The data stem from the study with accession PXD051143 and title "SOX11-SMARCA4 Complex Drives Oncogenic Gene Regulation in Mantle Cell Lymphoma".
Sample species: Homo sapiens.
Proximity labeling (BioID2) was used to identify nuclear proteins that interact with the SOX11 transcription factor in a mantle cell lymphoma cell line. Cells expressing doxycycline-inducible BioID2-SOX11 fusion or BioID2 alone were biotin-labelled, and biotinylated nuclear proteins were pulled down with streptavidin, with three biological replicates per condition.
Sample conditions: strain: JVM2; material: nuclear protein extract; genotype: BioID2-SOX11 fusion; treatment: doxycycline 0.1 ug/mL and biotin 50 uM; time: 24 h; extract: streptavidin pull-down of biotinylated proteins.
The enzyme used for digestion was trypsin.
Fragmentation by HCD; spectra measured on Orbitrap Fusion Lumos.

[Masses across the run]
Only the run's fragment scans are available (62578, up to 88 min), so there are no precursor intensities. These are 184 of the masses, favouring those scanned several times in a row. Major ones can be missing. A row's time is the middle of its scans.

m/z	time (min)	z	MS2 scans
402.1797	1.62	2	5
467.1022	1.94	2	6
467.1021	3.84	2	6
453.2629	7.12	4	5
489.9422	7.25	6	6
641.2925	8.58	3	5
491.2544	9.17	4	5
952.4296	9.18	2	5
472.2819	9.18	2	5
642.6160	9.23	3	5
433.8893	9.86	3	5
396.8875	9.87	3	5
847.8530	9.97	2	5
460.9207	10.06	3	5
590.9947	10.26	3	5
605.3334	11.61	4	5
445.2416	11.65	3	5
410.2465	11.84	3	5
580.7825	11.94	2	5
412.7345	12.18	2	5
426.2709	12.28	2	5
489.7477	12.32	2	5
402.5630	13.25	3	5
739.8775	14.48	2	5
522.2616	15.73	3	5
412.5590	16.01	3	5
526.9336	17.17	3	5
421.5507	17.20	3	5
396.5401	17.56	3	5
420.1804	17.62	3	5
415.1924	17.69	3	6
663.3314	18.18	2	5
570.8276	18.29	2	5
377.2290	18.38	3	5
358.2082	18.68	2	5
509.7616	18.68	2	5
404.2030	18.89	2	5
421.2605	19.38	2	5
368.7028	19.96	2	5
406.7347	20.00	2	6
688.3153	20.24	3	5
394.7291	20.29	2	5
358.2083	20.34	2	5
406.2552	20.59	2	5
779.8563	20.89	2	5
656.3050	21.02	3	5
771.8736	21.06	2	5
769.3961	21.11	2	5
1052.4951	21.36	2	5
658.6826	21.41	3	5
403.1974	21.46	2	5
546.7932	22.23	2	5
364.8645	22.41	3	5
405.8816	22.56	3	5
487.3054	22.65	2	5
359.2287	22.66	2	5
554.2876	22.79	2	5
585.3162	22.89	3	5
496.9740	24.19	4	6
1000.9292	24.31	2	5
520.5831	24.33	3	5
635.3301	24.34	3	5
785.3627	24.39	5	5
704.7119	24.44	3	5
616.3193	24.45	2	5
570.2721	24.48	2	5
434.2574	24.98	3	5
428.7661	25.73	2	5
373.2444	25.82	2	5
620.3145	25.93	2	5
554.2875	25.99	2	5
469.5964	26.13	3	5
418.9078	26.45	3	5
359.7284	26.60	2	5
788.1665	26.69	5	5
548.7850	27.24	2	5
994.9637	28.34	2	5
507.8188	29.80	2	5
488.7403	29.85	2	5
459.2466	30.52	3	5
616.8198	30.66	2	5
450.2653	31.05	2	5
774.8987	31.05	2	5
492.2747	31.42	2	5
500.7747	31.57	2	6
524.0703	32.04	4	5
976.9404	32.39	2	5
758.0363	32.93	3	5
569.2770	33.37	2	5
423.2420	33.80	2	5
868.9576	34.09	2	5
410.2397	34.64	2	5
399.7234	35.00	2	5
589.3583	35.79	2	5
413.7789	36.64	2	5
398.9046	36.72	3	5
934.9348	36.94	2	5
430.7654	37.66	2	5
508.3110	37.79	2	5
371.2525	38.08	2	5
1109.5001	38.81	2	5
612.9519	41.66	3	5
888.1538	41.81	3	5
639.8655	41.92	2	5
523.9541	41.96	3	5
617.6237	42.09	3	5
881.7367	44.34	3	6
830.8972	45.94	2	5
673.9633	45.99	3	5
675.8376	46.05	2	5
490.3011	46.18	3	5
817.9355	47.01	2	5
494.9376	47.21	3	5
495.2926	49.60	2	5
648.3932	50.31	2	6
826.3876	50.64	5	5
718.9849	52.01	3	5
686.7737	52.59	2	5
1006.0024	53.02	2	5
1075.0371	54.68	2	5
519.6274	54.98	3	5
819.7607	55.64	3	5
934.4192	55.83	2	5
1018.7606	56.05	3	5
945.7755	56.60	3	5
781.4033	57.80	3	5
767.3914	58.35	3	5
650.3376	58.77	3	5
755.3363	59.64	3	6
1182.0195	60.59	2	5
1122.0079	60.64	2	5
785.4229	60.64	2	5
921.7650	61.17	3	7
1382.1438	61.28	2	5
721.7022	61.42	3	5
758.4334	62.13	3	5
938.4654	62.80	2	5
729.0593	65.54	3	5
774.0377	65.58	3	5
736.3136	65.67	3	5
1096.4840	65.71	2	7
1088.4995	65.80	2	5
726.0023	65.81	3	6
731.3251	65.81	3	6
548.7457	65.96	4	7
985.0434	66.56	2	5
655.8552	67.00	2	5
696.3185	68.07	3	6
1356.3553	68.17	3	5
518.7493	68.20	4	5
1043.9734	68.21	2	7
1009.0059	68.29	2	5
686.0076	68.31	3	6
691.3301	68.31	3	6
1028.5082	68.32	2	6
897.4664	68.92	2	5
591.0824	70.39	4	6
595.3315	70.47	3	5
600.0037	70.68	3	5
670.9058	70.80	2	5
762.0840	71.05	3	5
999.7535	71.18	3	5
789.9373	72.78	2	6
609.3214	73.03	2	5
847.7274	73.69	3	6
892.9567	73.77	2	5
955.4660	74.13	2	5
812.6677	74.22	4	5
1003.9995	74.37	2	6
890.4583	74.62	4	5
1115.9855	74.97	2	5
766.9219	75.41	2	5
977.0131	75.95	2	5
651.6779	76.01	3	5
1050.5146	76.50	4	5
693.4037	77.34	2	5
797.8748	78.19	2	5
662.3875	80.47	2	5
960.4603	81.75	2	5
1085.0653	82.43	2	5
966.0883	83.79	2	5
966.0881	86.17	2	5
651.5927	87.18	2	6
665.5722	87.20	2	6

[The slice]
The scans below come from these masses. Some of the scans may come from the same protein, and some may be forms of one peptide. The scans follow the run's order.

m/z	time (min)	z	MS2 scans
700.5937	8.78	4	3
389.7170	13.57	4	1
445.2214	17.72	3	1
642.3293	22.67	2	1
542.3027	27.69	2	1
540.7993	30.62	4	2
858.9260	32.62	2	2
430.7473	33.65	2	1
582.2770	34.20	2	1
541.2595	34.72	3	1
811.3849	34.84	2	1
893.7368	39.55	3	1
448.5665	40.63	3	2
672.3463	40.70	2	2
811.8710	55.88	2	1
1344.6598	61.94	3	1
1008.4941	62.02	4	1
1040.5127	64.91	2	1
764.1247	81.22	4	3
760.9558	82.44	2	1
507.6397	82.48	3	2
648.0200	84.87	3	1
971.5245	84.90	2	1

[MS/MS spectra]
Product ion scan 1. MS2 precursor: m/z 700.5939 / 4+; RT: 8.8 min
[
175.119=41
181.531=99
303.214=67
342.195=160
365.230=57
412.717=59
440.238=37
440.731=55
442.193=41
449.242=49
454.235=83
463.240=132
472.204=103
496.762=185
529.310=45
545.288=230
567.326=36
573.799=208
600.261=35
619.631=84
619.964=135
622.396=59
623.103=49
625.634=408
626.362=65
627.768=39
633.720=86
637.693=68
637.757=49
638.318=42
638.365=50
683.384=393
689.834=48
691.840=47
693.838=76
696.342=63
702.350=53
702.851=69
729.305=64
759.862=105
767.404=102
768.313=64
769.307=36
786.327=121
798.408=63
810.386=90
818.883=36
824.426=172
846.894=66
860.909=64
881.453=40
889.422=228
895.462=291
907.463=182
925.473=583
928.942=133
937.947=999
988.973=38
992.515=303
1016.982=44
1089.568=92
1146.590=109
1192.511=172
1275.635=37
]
Ion assignments:
* 175.119 = y1
* 303.214 = y2
* 529.310 = y4
* 626.362 = y5
* 683.384 = y6
* 342.195 = y6^2
* 798.408 = y7
* 895.462 = y8
* 992.515 = y9
* 496.762 = y9^2
* 1089.568 = y10
* 545.288 = y10^2
* 1146.590 = y11
* 573.799 = y11^2
* 1275.635 = y12
* 638.318 = y12^2
* 702.350 = y13^2
* 759.862 = y14^2
* 810.386 = y15^2
* 860.909 = y16^2
* 889.422 = y17^2
* 937.947 = y18^2
* 625.634 = y18^3
* 1016.982 = y20^2
* 365.230 = b3
* 567.326 = b5
* 638.365 = b6
* 767.404 = b7
* 824.426 = b8
* 412.717 = b8^2
* 925.473 = b9
* 463.240 = b9^2
* 693.838 = y13-NH3^2
* 928.942 = y18-H2O^2
* 907.463 = b9-H2O
* 454.235 = b9-H2O^2
* 689.834 = b14-H2O^2
* 818.883 = b16-NH3^2
* 846.894 = b17-H2O^2
* 696.342 = p-NH3^4
* 472.204 = int PGTTD
* 600.261 = int PGTTDQ
* 702.851 = y13^2 M+1
Candidates, best first: {"KHVTTAEGTPGTTDQEGPPPDGPPEKR": "very strong, 99%"}

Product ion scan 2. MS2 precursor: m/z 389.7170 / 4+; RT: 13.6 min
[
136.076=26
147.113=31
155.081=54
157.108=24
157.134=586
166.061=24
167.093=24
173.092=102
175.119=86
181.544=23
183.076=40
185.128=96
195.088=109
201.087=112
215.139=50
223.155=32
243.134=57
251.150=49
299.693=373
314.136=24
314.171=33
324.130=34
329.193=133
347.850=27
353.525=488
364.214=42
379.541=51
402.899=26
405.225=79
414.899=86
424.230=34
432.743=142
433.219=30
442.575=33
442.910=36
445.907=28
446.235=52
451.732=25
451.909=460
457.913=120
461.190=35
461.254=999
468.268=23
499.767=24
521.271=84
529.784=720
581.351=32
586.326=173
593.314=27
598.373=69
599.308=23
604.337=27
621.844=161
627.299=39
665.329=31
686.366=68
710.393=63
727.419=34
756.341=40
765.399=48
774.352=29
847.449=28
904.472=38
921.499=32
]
Ion assignments:
* 175.119 = y1
* 329.193 = y3
* 598.373 = y5
* 299.693 = y5^2
* 727.419 = y6
* 364.214 = y6^2
* 432.743 = y7^2
* 921.499 = y8
* 461.254 = y8^2
* 529.784 = y9^2
* 353.525 = y9^3
* 586.326 = y10^2
* 621.844 = y11^2
* 414.899 = y11^3
* 686.366 = y12^2
* 457.913 = y12^3
* 185.128 = b2
* 314.171 = b3
* 157.108 = y1-H2O
* 468.268 = y4-NH3
* 581.351 = y5-NH3
* 710.393 = y6-NH3
* 847.449 = y7-NH3
* 424.230 = y7-NH3^2
* 904.472 = y8-NH3
* 521.271 = y9-NH3^2
* 157.134 = a2
* 155.081 = int PG
* 167.093 = int HG-CO
* 173.092 = int EA-CO
* 183.076 = int EA-H2O
* 195.088 = int HG
* 201.087 = int EA
* 215.139 = int IE-CO
* 223.155 = int LH-CO
* 243.134 = int IE
* 251.150 = int LH
* 324.130 = int GHE
* 461.190 = int HGHE
Candidates, best first: {"AIEALHGHELRPGR": "very strong, 99%"}

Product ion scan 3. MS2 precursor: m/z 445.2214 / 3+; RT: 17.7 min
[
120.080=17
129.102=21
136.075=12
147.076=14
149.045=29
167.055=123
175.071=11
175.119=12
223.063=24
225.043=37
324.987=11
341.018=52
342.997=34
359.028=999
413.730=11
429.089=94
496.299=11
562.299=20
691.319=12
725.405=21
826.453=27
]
Ion assignments:
* 175.119 = y1
* 496.299 = y4
* 725.405 = y6
* 826.453 = y7
* 413.730 = y7^2
* 175.071 = b2
* 147.076 = a2
* 120.080 = imm F
Candidates, best first: {"SSDAFTTQHALR": "strong, 90%"}

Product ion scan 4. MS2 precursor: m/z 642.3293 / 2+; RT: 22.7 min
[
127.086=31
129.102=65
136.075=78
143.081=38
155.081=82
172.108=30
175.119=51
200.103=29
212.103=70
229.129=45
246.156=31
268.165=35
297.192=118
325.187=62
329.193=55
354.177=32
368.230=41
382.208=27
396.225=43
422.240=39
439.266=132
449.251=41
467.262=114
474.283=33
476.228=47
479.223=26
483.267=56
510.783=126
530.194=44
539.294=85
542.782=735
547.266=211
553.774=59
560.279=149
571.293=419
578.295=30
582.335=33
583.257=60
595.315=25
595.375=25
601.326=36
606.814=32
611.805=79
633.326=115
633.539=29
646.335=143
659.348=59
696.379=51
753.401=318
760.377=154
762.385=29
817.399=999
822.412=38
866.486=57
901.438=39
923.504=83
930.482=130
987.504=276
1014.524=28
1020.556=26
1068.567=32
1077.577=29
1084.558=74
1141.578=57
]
Ion assignments:
* 175.119 = y1
* 329.193 = y3
* 476.228 = y4
* 547.266 = y5
* 646.335 = y6
* 760.377 = y7
* 817.399 = y8
* 930.482 = y9
* 987.504 = y10
* 1084.558 = y11
* 542.782 = y11^2
* 1141.578 = y12
* 571.293 = y12^2
* 606.814 = y13^2
* 143.081 = b2
* 200.103 = b3
* 354.177 = b5
* 467.262 = b6
* 483.267 = y5-CH4SO
* 582.335 = y6-CH4SO
* 696.379 = y7-CH4SO
* 753.401 = y8-CH4SO
* 866.486 = y9-CH4SO
* 923.504 = y10-CH4SO
* 1020.556 = y11-CH4SO
* 510.783 = y11-CH4SO^2
* 1077.577 = y12-CH4SO
* 539.294 = y12-CH4SO^2
* 449.251 = b6-H2O
* 172.108 = a3
* 439.266 = a6
* 633.326 = p-H2O^2
* 127.086 = int GP-CO
* 155.081 = int GP
* 212.103 = int GPG
* 268.165 = int PGL
* 325.187 = int GPGL
Candidates, best first: {"AAGPGLGNVAM(+15.99)GPR": "very strong, 99%"}

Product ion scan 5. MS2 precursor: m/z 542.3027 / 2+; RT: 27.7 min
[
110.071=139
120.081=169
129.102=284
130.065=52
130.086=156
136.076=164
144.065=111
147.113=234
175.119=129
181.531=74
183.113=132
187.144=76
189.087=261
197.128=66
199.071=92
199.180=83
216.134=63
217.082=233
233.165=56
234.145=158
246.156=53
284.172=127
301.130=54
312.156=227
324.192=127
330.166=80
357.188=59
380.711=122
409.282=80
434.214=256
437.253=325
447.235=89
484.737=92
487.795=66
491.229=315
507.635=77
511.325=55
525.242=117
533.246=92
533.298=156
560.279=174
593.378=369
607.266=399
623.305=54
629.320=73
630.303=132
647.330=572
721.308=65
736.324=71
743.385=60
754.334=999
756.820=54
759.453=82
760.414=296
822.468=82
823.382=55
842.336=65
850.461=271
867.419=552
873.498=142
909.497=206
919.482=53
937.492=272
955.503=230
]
Ion assignments:
* 147.113 = y1
* 234.145 = y2
* 491.229 = y4
* 647.330 = y5
* 760.414 = y6
* 380.711 = y6^2
* 873.498 = y7
* 437.253 = y7^2
* 324.192 = b3
* 593.378 = b5
* 850.461 = b7
* 937.492 = b8
* 129.102 = y1-H2O
* 130.086 = y1-NH3
* 216.134 = y2-H2O
* 629.320 = y5-H2O
* 630.303 = y5-NH3
* 743.385 = y6-NH3
* 919.482 = b8-H2O
* 183.113 = a2
* 822.468 = a7
* 909.497 = a8
* 533.298 = p-H2O^2
Candidates, best first: {"(-17.03)-QVLIRPC(+57.02)SK": "very strong, 99%"}

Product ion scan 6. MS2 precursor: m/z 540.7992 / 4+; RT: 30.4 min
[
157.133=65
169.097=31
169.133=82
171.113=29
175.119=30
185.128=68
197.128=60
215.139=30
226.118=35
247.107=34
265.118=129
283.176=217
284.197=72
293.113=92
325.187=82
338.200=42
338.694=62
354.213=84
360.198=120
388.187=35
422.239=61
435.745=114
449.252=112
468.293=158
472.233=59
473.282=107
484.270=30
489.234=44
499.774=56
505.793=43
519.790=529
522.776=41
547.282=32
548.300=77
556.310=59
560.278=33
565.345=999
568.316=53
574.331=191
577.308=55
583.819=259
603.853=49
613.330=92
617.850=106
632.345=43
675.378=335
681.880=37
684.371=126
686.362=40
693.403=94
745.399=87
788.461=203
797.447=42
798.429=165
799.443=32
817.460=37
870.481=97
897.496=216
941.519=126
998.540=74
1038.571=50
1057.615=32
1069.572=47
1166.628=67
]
Ion assignments:
* 175.119 = y1
* 798.429 = y6
* 897.496 = y7
* 449.252 = y7^2
* 226.118 = b3
* 422.239 = b5
* 998.540 = b11
* 499.774 = b11^2
* 548.300 = b12^2
* 1166.628 = b13
* 583.819 = b13^2
* 632.345 = b14^2
* 681.880 = b15^2
Candidates, best first: {"AGPPVPASHIAPAPVQPPM(+57.02)IR": "weak, 40%"}

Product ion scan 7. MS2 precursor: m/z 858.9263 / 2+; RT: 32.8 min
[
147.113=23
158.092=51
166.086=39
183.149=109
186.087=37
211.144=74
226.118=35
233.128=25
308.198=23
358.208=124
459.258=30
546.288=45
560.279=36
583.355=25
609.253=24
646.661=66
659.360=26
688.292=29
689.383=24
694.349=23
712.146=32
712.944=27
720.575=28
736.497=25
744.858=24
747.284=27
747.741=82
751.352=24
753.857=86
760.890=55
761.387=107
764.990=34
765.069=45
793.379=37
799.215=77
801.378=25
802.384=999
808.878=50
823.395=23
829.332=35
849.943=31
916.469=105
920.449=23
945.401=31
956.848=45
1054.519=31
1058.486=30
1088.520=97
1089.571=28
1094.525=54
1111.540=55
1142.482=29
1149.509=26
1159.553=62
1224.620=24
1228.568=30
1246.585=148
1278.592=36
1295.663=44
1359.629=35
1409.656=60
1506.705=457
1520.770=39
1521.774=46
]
Ion assignments:
* 147.113 = y1
* 358.208 = y4
* 459.258 = y5
* 546.288 = y6
* 916.469 = y10
* 1088.520 = y12
* 1159.553 = y13
* 1246.585 = y14
* 1409.656 = y15
* 1506.705 = y16
* 753.857 = y16^2
* 802.384 = y17^2
* 211.144 = b2
* 308.198 = b3
* 801.378 = b8
* 1058.486 = b11
* 1359.629 = b14
* 1228.568 = y14-H2O
* 744.858 = y16-H2O^2
* 793.379 = y17-H2O^2
* 183.149 = a2
Candidates, best first: {"LPPYSAGDGAELSTPGGK": "very strong, 99%"}

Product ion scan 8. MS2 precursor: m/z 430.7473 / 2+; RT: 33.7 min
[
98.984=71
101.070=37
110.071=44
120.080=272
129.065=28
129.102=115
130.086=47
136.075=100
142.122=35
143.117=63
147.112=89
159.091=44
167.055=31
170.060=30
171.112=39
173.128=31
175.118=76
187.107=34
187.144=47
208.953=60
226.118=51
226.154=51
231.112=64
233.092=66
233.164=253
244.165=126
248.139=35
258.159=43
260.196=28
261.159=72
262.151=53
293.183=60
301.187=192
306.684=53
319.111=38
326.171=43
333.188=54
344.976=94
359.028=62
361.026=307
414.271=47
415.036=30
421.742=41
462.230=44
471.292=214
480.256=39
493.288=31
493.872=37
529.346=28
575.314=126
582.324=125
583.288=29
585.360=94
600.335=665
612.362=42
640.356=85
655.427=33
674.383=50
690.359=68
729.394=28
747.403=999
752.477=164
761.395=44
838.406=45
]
Ion assignments:
* 147.112 = y1
* 244.165 = y2
* 301.187 = y3
* 414.271 = y4
* 471.292 = y5
* 600.335 = y6
* 747.403 = y7
* 261.159 = b2
* 129.102 = y1-H2O
* 130.086 = y1-NH3
* 226.154 = y2-H2O
* 582.324 = y6-H2O
* 729.394 = y7-H2O
* 233.164 = a2
* 421.742 = p-H2O^2
* 143.117 = int GL-CO
* 171.112 = int GL
* 120.080 = imm F
Candidates, best first: {"IFEGLGPK": "very strong, 99%"}

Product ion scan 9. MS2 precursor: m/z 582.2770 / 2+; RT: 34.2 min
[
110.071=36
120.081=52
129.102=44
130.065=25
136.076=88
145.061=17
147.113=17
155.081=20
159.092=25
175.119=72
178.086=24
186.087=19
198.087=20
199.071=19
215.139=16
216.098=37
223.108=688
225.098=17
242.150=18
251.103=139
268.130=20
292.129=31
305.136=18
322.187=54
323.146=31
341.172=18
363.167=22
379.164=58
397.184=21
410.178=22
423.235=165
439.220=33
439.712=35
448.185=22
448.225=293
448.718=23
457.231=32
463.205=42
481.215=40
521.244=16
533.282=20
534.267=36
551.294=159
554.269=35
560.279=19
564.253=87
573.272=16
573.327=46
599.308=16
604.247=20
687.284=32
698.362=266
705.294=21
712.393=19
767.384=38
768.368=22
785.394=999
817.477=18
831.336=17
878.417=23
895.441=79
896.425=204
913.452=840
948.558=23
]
Ion assignments:
* 175.119 = y1
* 322.187 = y2
* 423.235 = y3
* 551.294 = y4
* 698.362 = y5
* 785.394 = y6
* 913.452 = y7
* 457.231 = y7^2
* 251.103 = b2
* 379.164 = b3
* 533.282 = y4-H2O
* 534.267 = y4-NH3
* 341.172 = y5-NH3^2
* 767.384 = y6-H2O
* 768.368 = y6-NH3
* 895.441 = y7-H2O
* 896.425 = y7-NH3
* 448.225 = y7-H2O^2
* 448.718 = y7-NH3^2
* 448.185 = b4-H2O
* 223.108 = a2
* 573.272 = p-H2O^2
* 198.087 = int QS-H2O
* 216.098 = int QS
* 292.129 = int YQ
* 363.167 = int QSF
* 120.081 = imm F
* 136.076 = imm Y
Candidates, best first: {"SYQSFQTFR": "very strong, 99%"}

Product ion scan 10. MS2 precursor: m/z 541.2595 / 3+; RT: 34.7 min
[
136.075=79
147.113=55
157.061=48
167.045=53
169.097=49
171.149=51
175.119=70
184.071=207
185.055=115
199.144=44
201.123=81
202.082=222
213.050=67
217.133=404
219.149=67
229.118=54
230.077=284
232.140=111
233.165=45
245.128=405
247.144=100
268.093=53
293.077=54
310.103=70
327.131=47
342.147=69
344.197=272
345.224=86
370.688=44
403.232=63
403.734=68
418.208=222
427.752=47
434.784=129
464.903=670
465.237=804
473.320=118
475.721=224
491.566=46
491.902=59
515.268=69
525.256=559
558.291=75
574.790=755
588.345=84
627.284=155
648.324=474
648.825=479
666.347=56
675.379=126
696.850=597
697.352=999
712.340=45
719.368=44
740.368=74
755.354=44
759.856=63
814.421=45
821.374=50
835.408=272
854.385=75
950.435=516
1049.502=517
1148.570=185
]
Ion assignments:
* 175.119 = y1
* 232.140 = y2
* 345.224 = y3
* 473.320 = y4
* 588.345 = y5
* 675.379 = y6
* 835.408 = y7
* 418.208 = y7^2
* 950.435 = y8
* 475.721 = y8^2
* 1049.502 = y9
* 525.256 = y9^2
* 1148.570 = y10
* 574.790 = y10^2
* 648.324 = y11^2
* 696.850 = y12^2
* 464.903 = y12^3
* 230.077 = b2
* 327.131 = b3
* 213.050 = b2-NH3
* 310.103 = b3-NH3
* 202.082 = a2
* 171.149 = int VV-CO
* 199.144 = int VV
* 217.133 = int PF-CO
* 219.149 = int FV-CO
* 245.128 = int PF
* 247.144 = int FV
* 344.197 = int PFV
* 558.291 = int PFVVD
* 465.237 = y12^3 M+1
* 648.825 = y11^2 M+1
* 697.352 = y12^2 M+1
Candidates, best first: {"NDPFVVDC(+57.02)SDKLGR": "very strong, 99%"}

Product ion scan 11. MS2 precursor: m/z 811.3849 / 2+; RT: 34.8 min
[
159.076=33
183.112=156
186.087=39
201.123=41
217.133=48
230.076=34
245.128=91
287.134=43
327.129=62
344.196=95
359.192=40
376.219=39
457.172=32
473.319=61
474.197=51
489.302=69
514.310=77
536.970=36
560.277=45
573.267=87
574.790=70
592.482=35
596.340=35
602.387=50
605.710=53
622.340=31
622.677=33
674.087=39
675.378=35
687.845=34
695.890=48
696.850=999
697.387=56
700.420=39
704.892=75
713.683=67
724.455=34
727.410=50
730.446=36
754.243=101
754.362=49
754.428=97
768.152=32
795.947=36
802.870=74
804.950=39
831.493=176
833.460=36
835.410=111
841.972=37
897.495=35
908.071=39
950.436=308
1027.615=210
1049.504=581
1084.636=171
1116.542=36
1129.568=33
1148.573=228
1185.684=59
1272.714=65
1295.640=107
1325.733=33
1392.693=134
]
Same neutral mass as scan 10, at another charge and at about the same time. Shared peaks include scan 10's y4, y6, y7, y8, y9, y10, y10^2 and y12^2.
Ion assignments:
* 473.319 = y4
* 675.378 = y6
* 835.410 = y7
* 950.436 = y8
* 1049.504 = y9
* 1148.573 = y10
* 574.790 = y10^2
* 1295.640 = y11
* 1392.693 = y12
* 696.850 = y12^2
* 754.362 = y13^2
* 230.076 = b2
* 327.129 = b3
* 474.197 = b4
* 573.267 = b5
* 687.845 = y12-H2O^2
* 457.172 = b4-NH3
* 802.870 = p-NH3^2
* 217.133 = int PF-CO
* 245.128 = int PF
* 344.196 = int PFV
Candidates, best first: {"NDPFVVDC(+57.02)SDKLGR": "very strong, 99%"}

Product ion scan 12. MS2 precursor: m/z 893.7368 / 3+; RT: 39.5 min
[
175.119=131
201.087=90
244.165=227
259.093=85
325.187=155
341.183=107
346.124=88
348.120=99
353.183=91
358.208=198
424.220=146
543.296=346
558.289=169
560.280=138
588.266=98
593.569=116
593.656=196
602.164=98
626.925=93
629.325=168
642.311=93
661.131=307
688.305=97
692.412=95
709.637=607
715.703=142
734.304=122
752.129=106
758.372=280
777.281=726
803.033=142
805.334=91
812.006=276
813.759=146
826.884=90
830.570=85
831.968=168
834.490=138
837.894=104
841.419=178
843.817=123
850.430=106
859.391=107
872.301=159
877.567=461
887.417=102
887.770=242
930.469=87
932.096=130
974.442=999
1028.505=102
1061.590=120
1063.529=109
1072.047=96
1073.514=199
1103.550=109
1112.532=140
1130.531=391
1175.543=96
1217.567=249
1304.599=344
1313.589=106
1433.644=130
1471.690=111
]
Ion assignments:
* 244.165 = y2
* 358.208 = y3
* 558.289 = y5
* 629.325 = y6
* 758.372 = y7
* 887.417 = y8
* 974.442 = y9
* 1073.514 = y10
* 1130.531 = y11
* 1217.567 = y12
* 1304.599 = y13
* 1433.644 = y14
* 201.087 = b2
* 642.311 = b7
* 1028.505 = b11
* 1175.543 = b12
* 341.183 = y3-NH3
* 1112.532 = y11-H2O
* 353.183 = b4-H2O
* 424.220 = b5-H2O
* 346.124 = int SEE
* 348.120 = int EM(+15.99)A
Candidates, best first: {"EAGIAAESLGEM(+15.99)AESSGVSEEAAENPK": "very strong, 99%"}

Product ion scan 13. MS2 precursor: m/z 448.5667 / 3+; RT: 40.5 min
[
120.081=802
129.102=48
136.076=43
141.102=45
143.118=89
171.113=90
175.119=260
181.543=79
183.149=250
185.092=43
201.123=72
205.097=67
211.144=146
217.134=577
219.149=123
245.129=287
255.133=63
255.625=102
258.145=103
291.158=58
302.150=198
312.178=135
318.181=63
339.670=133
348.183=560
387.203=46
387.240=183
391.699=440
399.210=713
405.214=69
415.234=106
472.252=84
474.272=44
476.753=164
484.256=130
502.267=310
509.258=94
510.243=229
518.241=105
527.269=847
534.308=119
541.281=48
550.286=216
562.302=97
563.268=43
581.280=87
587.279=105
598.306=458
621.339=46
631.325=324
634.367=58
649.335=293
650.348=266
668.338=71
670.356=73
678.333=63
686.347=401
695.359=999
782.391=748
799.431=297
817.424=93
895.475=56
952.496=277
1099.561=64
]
Ion assignments:
* 175.119 = y1
* 312.178 = y2
* 399.210 = y3
* 527.269 = y4
* 598.306 = y5
* 695.359 = y6
* 348.183 = y6^2
* 782.391 = y7
* 391.699 = y7^2
* 895.475 = y8
* 952.496 = y9
* 476.753 = y9^2
* 1099.561 = y10
* 550.286 = y10^2
* 245.129 = b2
* 562.302 = b5
* 649.335 = b6
* 817.424 = b8
* 509.258 = y4-H2O
* 510.243 = y4-NH3
* 255.133 = y4-H2O^2
* 255.625 = y4-NH3^2
* 581.280 = y5-NH3
* 678.333 = y6-NH3
* 339.670 = y6-NH3^2
* 541.281 = y10-H2O^2
* 631.325 = b6-H2O
* 217.134 = a2
* 534.308 = a5
* 621.339 = a6
* 143.118 = int GI-CO
* 171.113 = int GI
* 185.092 = int SP
* 201.123 = int IS
* 205.097 = int FG
* 258.145 = int GIS
* 302.150 = int PFG
* 318.181 = int FGI
* 405.214 = int FGIS
* 415.234 = int PFGI
* 502.267 = int PFGIS
* 120.081 = imm F
Candidates, best first: {"FPFGISPAQSHR": "very strong, 99%"}

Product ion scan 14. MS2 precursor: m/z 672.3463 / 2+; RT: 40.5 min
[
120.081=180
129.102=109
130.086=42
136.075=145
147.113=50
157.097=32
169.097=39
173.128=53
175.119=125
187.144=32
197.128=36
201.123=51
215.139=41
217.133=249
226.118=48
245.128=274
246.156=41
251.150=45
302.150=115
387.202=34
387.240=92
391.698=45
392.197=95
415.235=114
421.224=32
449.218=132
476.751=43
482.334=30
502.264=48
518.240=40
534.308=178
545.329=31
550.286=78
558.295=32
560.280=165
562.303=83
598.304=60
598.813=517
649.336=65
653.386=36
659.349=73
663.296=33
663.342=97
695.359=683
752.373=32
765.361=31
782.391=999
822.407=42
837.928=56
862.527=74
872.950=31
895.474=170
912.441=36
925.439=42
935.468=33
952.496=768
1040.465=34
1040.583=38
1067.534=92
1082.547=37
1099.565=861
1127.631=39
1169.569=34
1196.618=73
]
Same neutral mass as scan 13, at another charge and at about the same time. Shared peaks include scan 13's y6, y7, y7^2, y8, y9, y9^2, y10 and y10^2.
Ion assignments:
* 175.119 = y1
* 598.304 = y5
* 695.359 = y6
* 782.391 = y7
* 391.698 = y7^2
* 895.474 = y8
* 952.496 = y9
* 476.751 = y9^2
* 1099.565 = y10
* 550.286 = y10^2
* 1196.618 = y11
* 598.813 = y11^2
* 245.128 = b2
* 392.197 = b3
* 449.218 = b4
* 562.303 = b5
* 649.336 = b6
* 1169.569 = b11
* 765.361 = y7-NH3
* 935.468 = y9-NH3
* 1082.547 = y10-NH3
* 217.133 = a2
* 421.224 = a4
* 534.308 = a5
* 663.342 = p-H2O^2
* 169.097 = int PA
* 173.128 = int IS-CO
* 201.123 = int IS
* 302.150 = int PFG
* 415.235 = int PFGI
* 502.264 = int PFGIS
* 120.081 = imm F
Candidates, best first: {"FPFGISPAQSHR": "very strong, 99%"}

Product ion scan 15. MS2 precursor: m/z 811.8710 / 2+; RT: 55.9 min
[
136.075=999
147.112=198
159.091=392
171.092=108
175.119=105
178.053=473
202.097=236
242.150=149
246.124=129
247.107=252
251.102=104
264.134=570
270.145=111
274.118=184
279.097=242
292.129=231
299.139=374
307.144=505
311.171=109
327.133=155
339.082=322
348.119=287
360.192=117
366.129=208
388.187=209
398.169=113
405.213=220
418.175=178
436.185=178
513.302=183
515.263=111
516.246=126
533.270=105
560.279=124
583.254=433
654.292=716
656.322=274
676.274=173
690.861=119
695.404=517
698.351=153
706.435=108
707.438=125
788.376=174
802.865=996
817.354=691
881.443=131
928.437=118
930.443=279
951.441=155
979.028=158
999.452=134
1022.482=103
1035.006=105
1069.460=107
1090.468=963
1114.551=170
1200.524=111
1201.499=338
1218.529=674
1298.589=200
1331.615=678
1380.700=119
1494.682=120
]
Ion assignments:
* 147.112 = y1
* 307.144 = y2
* 436.185 = y3
* 583.254 = y4
* 654.292 = y5
* 817.354 = y6
* 930.443 = y7
* 1090.468 = y8
* 1218.529 = y9
* 1331.615 = y10
* 1494.682 = y11
* 292.129 = b2
* 405.213 = b3
* 533.270 = b4
* 418.175 = y3-H2O
* 1200.524 = y9-H2O
* 1201.499 = y9-NH3
* 274.118 = b2-H2O
* 388.187 = b3-NH3
* 515.263 = b4-H2O
* 516.246 = b4-NH3
* 676.274 = b5-NH3
* 788.376 = b6-H2O
* 951.441 = b7-H2O
* 1022.482 = b8-H2O
* 1298.589 = b10-H2O
* 264.134 = a2
* 802.865 = p-H2O^2
* 242.150 = int IQ
* 136.075 = imm Y
Candidates, best first: {"QYIQC(+57.02)LYAFEC(+57.02)K": "very strong, 99%"}

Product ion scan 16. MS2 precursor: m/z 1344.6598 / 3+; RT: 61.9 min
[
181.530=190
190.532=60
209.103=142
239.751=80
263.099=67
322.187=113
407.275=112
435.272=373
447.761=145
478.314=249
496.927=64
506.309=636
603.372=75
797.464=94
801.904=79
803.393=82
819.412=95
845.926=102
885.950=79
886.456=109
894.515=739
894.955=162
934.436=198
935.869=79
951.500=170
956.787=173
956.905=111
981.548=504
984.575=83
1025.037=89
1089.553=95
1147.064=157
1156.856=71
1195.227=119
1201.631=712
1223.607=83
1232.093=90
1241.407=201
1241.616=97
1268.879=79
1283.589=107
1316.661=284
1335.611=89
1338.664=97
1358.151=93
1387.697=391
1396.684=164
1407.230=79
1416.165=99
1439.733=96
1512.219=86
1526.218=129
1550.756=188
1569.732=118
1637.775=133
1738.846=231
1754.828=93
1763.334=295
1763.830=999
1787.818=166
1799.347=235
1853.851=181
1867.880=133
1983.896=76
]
Ion assignments:
* 797.464 = y7
* 894.515 = y8
* 447.761 = y8^2
* 981.548 = y9
* 1201.631 = y11
* 1316.661 = y12
* 1387.697 = y13
* 1550.756 = y14
* 1738.846 = y16
* 1853.851 = y17
* 1763.334 = y31^2
* 435.272 = b4
* 506.309 = b5
* 984.575 = b9
* 1439.733 = b13
* 801.904 = b14^2
* 894.955 = b16^2
* 951.500 = b17^2
* 1025.037 = b18^2
* 1089.553 = b19^2
* 1147.064 = b20^2
* 1358.151 = b24^2
* 1754.828 = y31-NH3^2
* 885.950 = b16-H2O^2
* 1232.093 = b22-H2O^2
* 407.275 = a4
* 478.314 = a5
* 209.103 = int HA
* 322.187 = int IHA
* 886.456 = b16-H2O^2 M+1
* 1763.830 = y31^2 M+1
Candidates, best first: {"ALIHAPPQRPQDDYSVLFEDTSYADGYSPPLNVAQR via the M+1 peak": "very strong, 99%"}

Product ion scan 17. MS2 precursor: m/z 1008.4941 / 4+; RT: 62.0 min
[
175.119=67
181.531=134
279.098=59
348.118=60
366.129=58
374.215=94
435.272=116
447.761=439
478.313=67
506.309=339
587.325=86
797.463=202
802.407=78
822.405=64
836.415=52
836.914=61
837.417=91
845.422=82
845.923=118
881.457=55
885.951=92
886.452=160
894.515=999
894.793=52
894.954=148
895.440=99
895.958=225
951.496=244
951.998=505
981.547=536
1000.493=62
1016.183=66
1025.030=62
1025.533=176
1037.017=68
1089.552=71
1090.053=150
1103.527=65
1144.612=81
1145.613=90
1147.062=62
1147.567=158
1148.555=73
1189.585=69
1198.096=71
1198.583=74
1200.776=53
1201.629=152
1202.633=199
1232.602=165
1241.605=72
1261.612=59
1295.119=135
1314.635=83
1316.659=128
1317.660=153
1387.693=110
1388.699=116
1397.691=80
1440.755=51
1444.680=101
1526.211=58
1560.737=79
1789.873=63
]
Ion assignments:
* 175.119 = y1
* 374.215 = y3
* 587.325 = y5
* 797.463 = y7
* 894.515 = y8
* 447.761 = y8^2
* 981.547 = y9
* 1144.612 = y10
* 1201.629 = y11
* 1316.659 = y12
* 1387.693 = y13
* 435.272 = b4
* 506.309 = b5
* 845.422 = b15^2
* 894.954 = b16^2
* 951.496 = b17^2
* 1025.030 = b18^2
* 1089.552 = b19^2
* 1147.062 = b20^2
* 836.415 = b15-H2O^2
* 836.914 = b15-NH3^2
* 885.951 = b16-H2O^2
* 1232.602 = b22-NH3^2
* 478.313 = a5
* 279.098 = int DY
* 348.118 = int DYS-H2O
* 366.129 = int DYS
* 837.417 = b15-NH3^2 M+1
* 845.923 = b15^2 M+1
* 886.452 = b16-H2O^2 M+1
* 951.998 = b17^2 M+1
* 1090.053 = b19^2 M+1
* 1145.613 = y10 M+1
* 1147.567 = b20^2 M+1
* 1202.633 = y11 M+1
* 1317.660 = y12 M+1
* 1388.699 = y13 M+1
Candidates, best first: {"ALIHAPPQRPQDDYSVLFEDTSYADGYSPPLNVAQR": "very strong, 99%"}

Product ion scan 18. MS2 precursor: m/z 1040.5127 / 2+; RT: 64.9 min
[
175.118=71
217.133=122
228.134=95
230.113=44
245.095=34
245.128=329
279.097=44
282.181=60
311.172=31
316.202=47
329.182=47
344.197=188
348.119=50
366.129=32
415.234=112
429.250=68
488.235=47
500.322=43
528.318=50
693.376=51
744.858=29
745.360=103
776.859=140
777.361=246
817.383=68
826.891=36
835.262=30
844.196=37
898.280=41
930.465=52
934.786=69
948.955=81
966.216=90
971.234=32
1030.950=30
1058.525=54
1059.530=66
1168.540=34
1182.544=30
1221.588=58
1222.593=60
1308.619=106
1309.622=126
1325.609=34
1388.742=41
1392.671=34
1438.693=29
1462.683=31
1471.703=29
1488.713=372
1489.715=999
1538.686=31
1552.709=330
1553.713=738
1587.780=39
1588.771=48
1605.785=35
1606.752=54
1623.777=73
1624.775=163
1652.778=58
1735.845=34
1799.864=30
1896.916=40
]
Ion assignments:
* 175.118 = y1
* 817.383 = y6
* 930.465 = y7
* 1058.525 = y8
* 1221.588 = y9
* 1308.619 = y10
* 1552.709 = y12
* 776.859 = y12^2
* 282.181 = b3
* 429.250 = b4
* 528.318 = b5
* 1488.713 = y12-CH4SO
* 744.858 = y12-CH4SO^2
* 1587.780 = y13-CH4SO
* 500.322 = a5
* 777.361 = y12^2 M+1
* 1059.530 = y8 M+1
* 1222.593 = y9 M+1
* 1309.622 = y10 M+1
* 1588.771 = y13-CH4SO M+1
Candidates, best first: {"ALPFVPM(+15.99)SYQLSQTYYR": "very strong, 99%"}

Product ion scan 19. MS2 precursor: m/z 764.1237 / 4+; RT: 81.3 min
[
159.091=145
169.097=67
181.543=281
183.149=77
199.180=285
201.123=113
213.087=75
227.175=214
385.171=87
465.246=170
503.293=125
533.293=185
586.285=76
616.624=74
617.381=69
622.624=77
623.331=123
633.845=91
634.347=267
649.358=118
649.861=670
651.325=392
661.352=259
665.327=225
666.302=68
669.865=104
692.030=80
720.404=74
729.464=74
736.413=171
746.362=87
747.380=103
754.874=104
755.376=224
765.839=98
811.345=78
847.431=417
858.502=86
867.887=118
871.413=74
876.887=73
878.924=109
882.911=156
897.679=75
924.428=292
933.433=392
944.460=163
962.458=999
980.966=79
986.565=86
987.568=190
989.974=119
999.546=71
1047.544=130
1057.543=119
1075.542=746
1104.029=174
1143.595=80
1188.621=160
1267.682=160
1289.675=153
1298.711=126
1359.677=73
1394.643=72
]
Ion assignments:
* 533.293 = y5
* 661.352 = y6
* 847.431 = y7
* 962.458 = y8
* 1075.542 = y9
* 1188.621 = y10
* 1289.675 = y11
* 227.175 = b2
* 1394.643 = b12
* 882.911 = b15^2
* 933.433 = b16^2
* 622.624 = b16^3
* 989.974 = b17^2
* 1104.029 = b19^2
* 201.123 = y2-NH3
* 924.428 = b16-H2O^2
* 980.966 = b17-H2O^2
* 199.180 = a2
* 159.091 = imm W
Candidates, best first: {"ILEDEPHSKDETPLC(+57.02)TLLDWQDSLAK": "strong, 90%"}

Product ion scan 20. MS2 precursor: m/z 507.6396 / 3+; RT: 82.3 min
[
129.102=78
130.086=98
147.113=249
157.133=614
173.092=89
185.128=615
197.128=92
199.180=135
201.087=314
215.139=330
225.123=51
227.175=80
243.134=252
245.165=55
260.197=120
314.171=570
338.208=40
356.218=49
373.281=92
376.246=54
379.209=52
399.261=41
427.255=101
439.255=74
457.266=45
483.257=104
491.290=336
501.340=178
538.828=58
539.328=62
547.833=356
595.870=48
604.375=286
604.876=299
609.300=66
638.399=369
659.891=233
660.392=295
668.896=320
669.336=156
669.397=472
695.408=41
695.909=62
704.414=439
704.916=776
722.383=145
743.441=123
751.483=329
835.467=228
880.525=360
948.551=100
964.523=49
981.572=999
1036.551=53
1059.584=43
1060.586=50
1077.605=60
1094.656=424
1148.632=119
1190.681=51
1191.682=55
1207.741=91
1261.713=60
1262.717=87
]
Ion assignments:
* 147.113 = y1
* 260.197 = y2
* 373.281 = y3
* 501.340 = y4
* 638.399 = y5
* 751.483 = y6
* 376.246 = y6^2
* 880.525 = y7
* 981.572 = y8
* 491.290 = y8^2
* 1094.656 = y9
* 547.833 = y9^2
* 1207.741 = y10
* 604.375 = y10^2
* 668.896 = y11^2
* 704.414 = y12^2
* 185.128 = b2
* 314.171 = b3
* 427.255 = b4
* 1148.632 = b10
* 1261.713 = b11
* 129.102 = y1-H2O
* 130.086 = y1-NH3
* 538.828 = y9-H2O^2
* 659.891 = y11-H2O^2
* 695.408 = y12-H2O^2
* 157.133 = a2
* 399.261 = a4
* 173.092 = int AE-CO
* 197.128 = int LT-H2O
* 199.180 = int LL-CO
* 201.087 = int AE
* 215.139 = int LT
* 225.123 = int EL-H2O
* 227.175 = int LL
* 243.134 = int EL
* 338.208 = int ELL-H2O
* 356.218 = int ELL
* 379.209 = int LHQ
* 457.266 = int ELLT
* 539.328 = y9-H2O^2 M+1
* 604.876 = y10^2 M+1
* 660.392 = y11-H2O^2 M+1
* 669.397 = y11^2 M+1
* 695.909 = y12-H2O^2 M+1
* 1262.717 = b11 M+1
Candidates, best first: {"IAELLTELHQLIK": "very strong, 99%"}

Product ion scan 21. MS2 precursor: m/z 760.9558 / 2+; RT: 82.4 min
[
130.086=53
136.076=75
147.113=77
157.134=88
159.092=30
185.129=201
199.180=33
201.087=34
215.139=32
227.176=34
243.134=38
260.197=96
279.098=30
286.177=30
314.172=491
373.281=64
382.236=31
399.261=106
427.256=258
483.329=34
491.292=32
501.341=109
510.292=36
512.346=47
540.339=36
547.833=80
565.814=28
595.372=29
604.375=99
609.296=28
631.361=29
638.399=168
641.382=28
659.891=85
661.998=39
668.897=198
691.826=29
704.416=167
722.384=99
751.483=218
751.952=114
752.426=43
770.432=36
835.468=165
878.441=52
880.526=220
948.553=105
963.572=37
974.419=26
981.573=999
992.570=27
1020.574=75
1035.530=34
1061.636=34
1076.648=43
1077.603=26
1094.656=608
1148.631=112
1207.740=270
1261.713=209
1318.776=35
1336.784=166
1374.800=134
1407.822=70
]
The same neutral mass as scan 20, at another charge and at about the same time. The peaks in common include that scan's y8, y8^2, y9, y9^2, y10, y10^2, y11^2 and y12^2.
Ion assignments:
* 147.113 = y1
* 260.197 = y2
* 373.281 = y3
* 501.341 = y4
* 638.399 = y5
* 751.483 = y6
* 880.526 = y7
* 981.573 = y8
* 491.292 = y8^2
* 1094.656 = y9
* 547.833 = y9^2
* 1207.740 = y10
* 604.375 = y10^2
* 1336.784 = y11
* 668.897 = y11^2
* 1407.822 = y12
* 704.416 = y12^2
* 185.129 = b2
* 314.172 = b3
* 427.256 = b4
* 540.339 = b5
* 641.382 = b6
* 770.432 = b7
* 1020.574 = b9
* 1148.631 = b10
* 1261.713 = b11
* 631.361 = b11^2
* 1374.800 = b12
* 130.086 = y1-NH3
* 483.329 = y4-H2O
* 963.572 = y8-H2O
* 1076.648 = y9-H2O
* 595.372 = y10-H2O^2
* 1318.776 = y11-H2O
* 659.891 = y11-H2O^2
* 752.426 = b7-H2O
* 565.814 = b10-H2O^2
* 157.134 = a2
* 286.177 = a3
* 399.261 = a4
* 512.346 = a5
* 751.952 = p-H2O^2
* 199.180 = int LL-CO
* 201.087 = int AE
* 215.139 = int LT
* 227.176 = int LL
* 243.134 = int EL
Candidates, best first: {"IAELLTELHQLIK": "very strong, 99%"}

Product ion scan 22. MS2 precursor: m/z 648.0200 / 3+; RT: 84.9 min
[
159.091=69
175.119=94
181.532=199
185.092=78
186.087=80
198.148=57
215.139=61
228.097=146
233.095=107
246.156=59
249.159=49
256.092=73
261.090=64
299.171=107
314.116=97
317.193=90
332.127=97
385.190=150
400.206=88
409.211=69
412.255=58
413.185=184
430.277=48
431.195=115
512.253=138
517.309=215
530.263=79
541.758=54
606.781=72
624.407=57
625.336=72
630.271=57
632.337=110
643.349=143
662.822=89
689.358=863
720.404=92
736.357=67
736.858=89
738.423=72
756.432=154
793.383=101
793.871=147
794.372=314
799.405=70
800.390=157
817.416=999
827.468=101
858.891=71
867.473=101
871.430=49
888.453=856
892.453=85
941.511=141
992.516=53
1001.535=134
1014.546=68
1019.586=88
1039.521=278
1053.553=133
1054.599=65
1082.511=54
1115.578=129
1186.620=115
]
Ion assignments:
* 175.119 = y1
* 246.156 = y2
* 317.193 = y3
* 430.277 = y4
* 517.309 = y5
* 632.337 = y6
* 689.358 = y7
* 817.416 = y8
* 409.211 = y8^2
* 888.453 = y9
* 1001.535 = y10
* 1115.578 = y11
* 1186.620 = y12
* 261.090 = b2
* 332.127 = b3
* 431.195 = b4
* 530.263 = b5
* 643.349 = b6
* 756.432 = b7
* 827.468 = b8
* 941.511 = b9
* 1054.599 = b10
* 799.405 = y8-H2O
* 800.390 = y8-NH3
* 400.206 = y8-H2O^2
* 871.430 = y9-NH3
* 314.116 = b3-H2O
* 413.185 = b4-H2O
* 512.253 = b5-H2O
* 625.336 = b6-H2O
* 738.423 = b7-H2O
* 233.095 = a2
* 186.087 = int AN
* 299.171 = int LAN
* 412.255 = int LLAN
Candidates, best first: {"EMAVVLLANLAQGDSLAAR": "very strong, 99%"}

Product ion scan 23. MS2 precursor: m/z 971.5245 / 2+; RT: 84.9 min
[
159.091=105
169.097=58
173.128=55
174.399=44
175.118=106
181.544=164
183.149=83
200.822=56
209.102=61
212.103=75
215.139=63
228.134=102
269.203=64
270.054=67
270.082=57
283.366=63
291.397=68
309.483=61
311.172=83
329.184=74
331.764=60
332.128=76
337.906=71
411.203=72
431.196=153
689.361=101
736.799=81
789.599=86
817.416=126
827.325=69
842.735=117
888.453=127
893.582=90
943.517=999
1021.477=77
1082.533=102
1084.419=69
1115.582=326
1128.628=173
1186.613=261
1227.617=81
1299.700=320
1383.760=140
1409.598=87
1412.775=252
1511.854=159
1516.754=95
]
Same neutral mass as scan 22, in a different charge state and at about the same time. The peaks in common include scan 22's b3, b4, y1, y7, y8, y9, y11 and y12.
Ion assignments:
* 175.118 = y1
* 689.361 = y7
* 817.416 = y8
* 888.453 = y9
* 1115.582 = y11
* 1186.613 = y12
* 1299.700 = y13
* 1412.775 = y14
* 1511.854 = y15
* 332.128 = b3
* 431.196 = b4
Candidates, best first: {"EMAVVLLANLAQGDSLAAR": "very strong, 99%"}

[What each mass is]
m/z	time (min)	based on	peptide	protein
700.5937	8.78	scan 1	KHVTTAEGTPGTTDQEGPPPDGPPEKR	ARID1A
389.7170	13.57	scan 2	AIEALHGHELRPGR	RBM14
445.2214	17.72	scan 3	SSDAFTTQHALR	KIF4A
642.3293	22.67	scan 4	AAGPGLGNVAM(+15.99)GPR	ARID1A
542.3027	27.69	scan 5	(-17.03)-QVLIRPC(+57.02)SK	RPS15A
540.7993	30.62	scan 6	AGPPVPASHIAPAPVQPPM(+57.02)IR (only a guess)	ARID1A, if the peptide is right
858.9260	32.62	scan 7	LPPYSAGDGAELSTPGGK	RIOX2
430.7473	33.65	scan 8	IFEGLGPK	NCOR1
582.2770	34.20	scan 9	SYQSFQTFR	GTF3C1
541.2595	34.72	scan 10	NDPFVVDC(+57.02)SDKLGR	ARID1A
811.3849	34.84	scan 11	NDPFVVDC(+57.02)SDKLGR	ARID1A
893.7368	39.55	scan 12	EAGIAAESLGEM(+15.99)AESSGVSEEAAENPK	NSD2
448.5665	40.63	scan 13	FPFGISPAQSHR	ARID1A
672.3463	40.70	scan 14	FPFGISPAQSHR	ARID1A
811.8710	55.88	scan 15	QYIQC(+57.02)LYAFEC(+57.02)K	ARID1A
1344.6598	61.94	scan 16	ALIHAPPQRPQDDYSVLFEDTSYADGYSPPLNVAQR via the M+1 peak	SGF29
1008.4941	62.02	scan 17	ALIHAPPQRPQDDYSVLFEDTSYADGYSPPLNVAQR	SGF29
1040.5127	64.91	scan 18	ALPFVPM(+15.99)SYQLSQTYYR	GTF3C1
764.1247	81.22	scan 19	ILEDEPHSKDETPLC(+57.02)TLLDWQDSLAK	ARID1A
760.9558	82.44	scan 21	IAELLTELHQLIK	SGF29
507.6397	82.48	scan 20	IAELLTELHQLIK	SGF29
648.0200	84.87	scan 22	EMAVVLLANLAQGDSLAAR	ARID1A
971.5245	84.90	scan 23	EMAVVLLANLAQGDSLAAR	ARID1A

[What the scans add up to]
- Scans 1, 4, 10, 11, 13, 14, 15, 19, 22 and 23: 7 peptides of AT-rich interactive domain-containing protein 1A (ARID1A, O14497). These scans cover residues 1095-1106, 1263-1276, 1820-1833, 1880-1906, 1939-1950, 1954-1979 and 2165-2183 of its 2285 residues. Scan 6 may belong here too.
- Scans 9 and 18: 2 peptides of General transcription factor 3C polypeptide 1 (GTF3C1, Q12789). These scans cover residues 1446-1454 and 1493-1509 of its 2109 residues.
- Scans 16, 17, 20 and 21: 2 peptides of SAGA-associated factor 29 (SGF29, Q96ES7). These scans cover residues 10-22 and 247-282 of its 293 residues.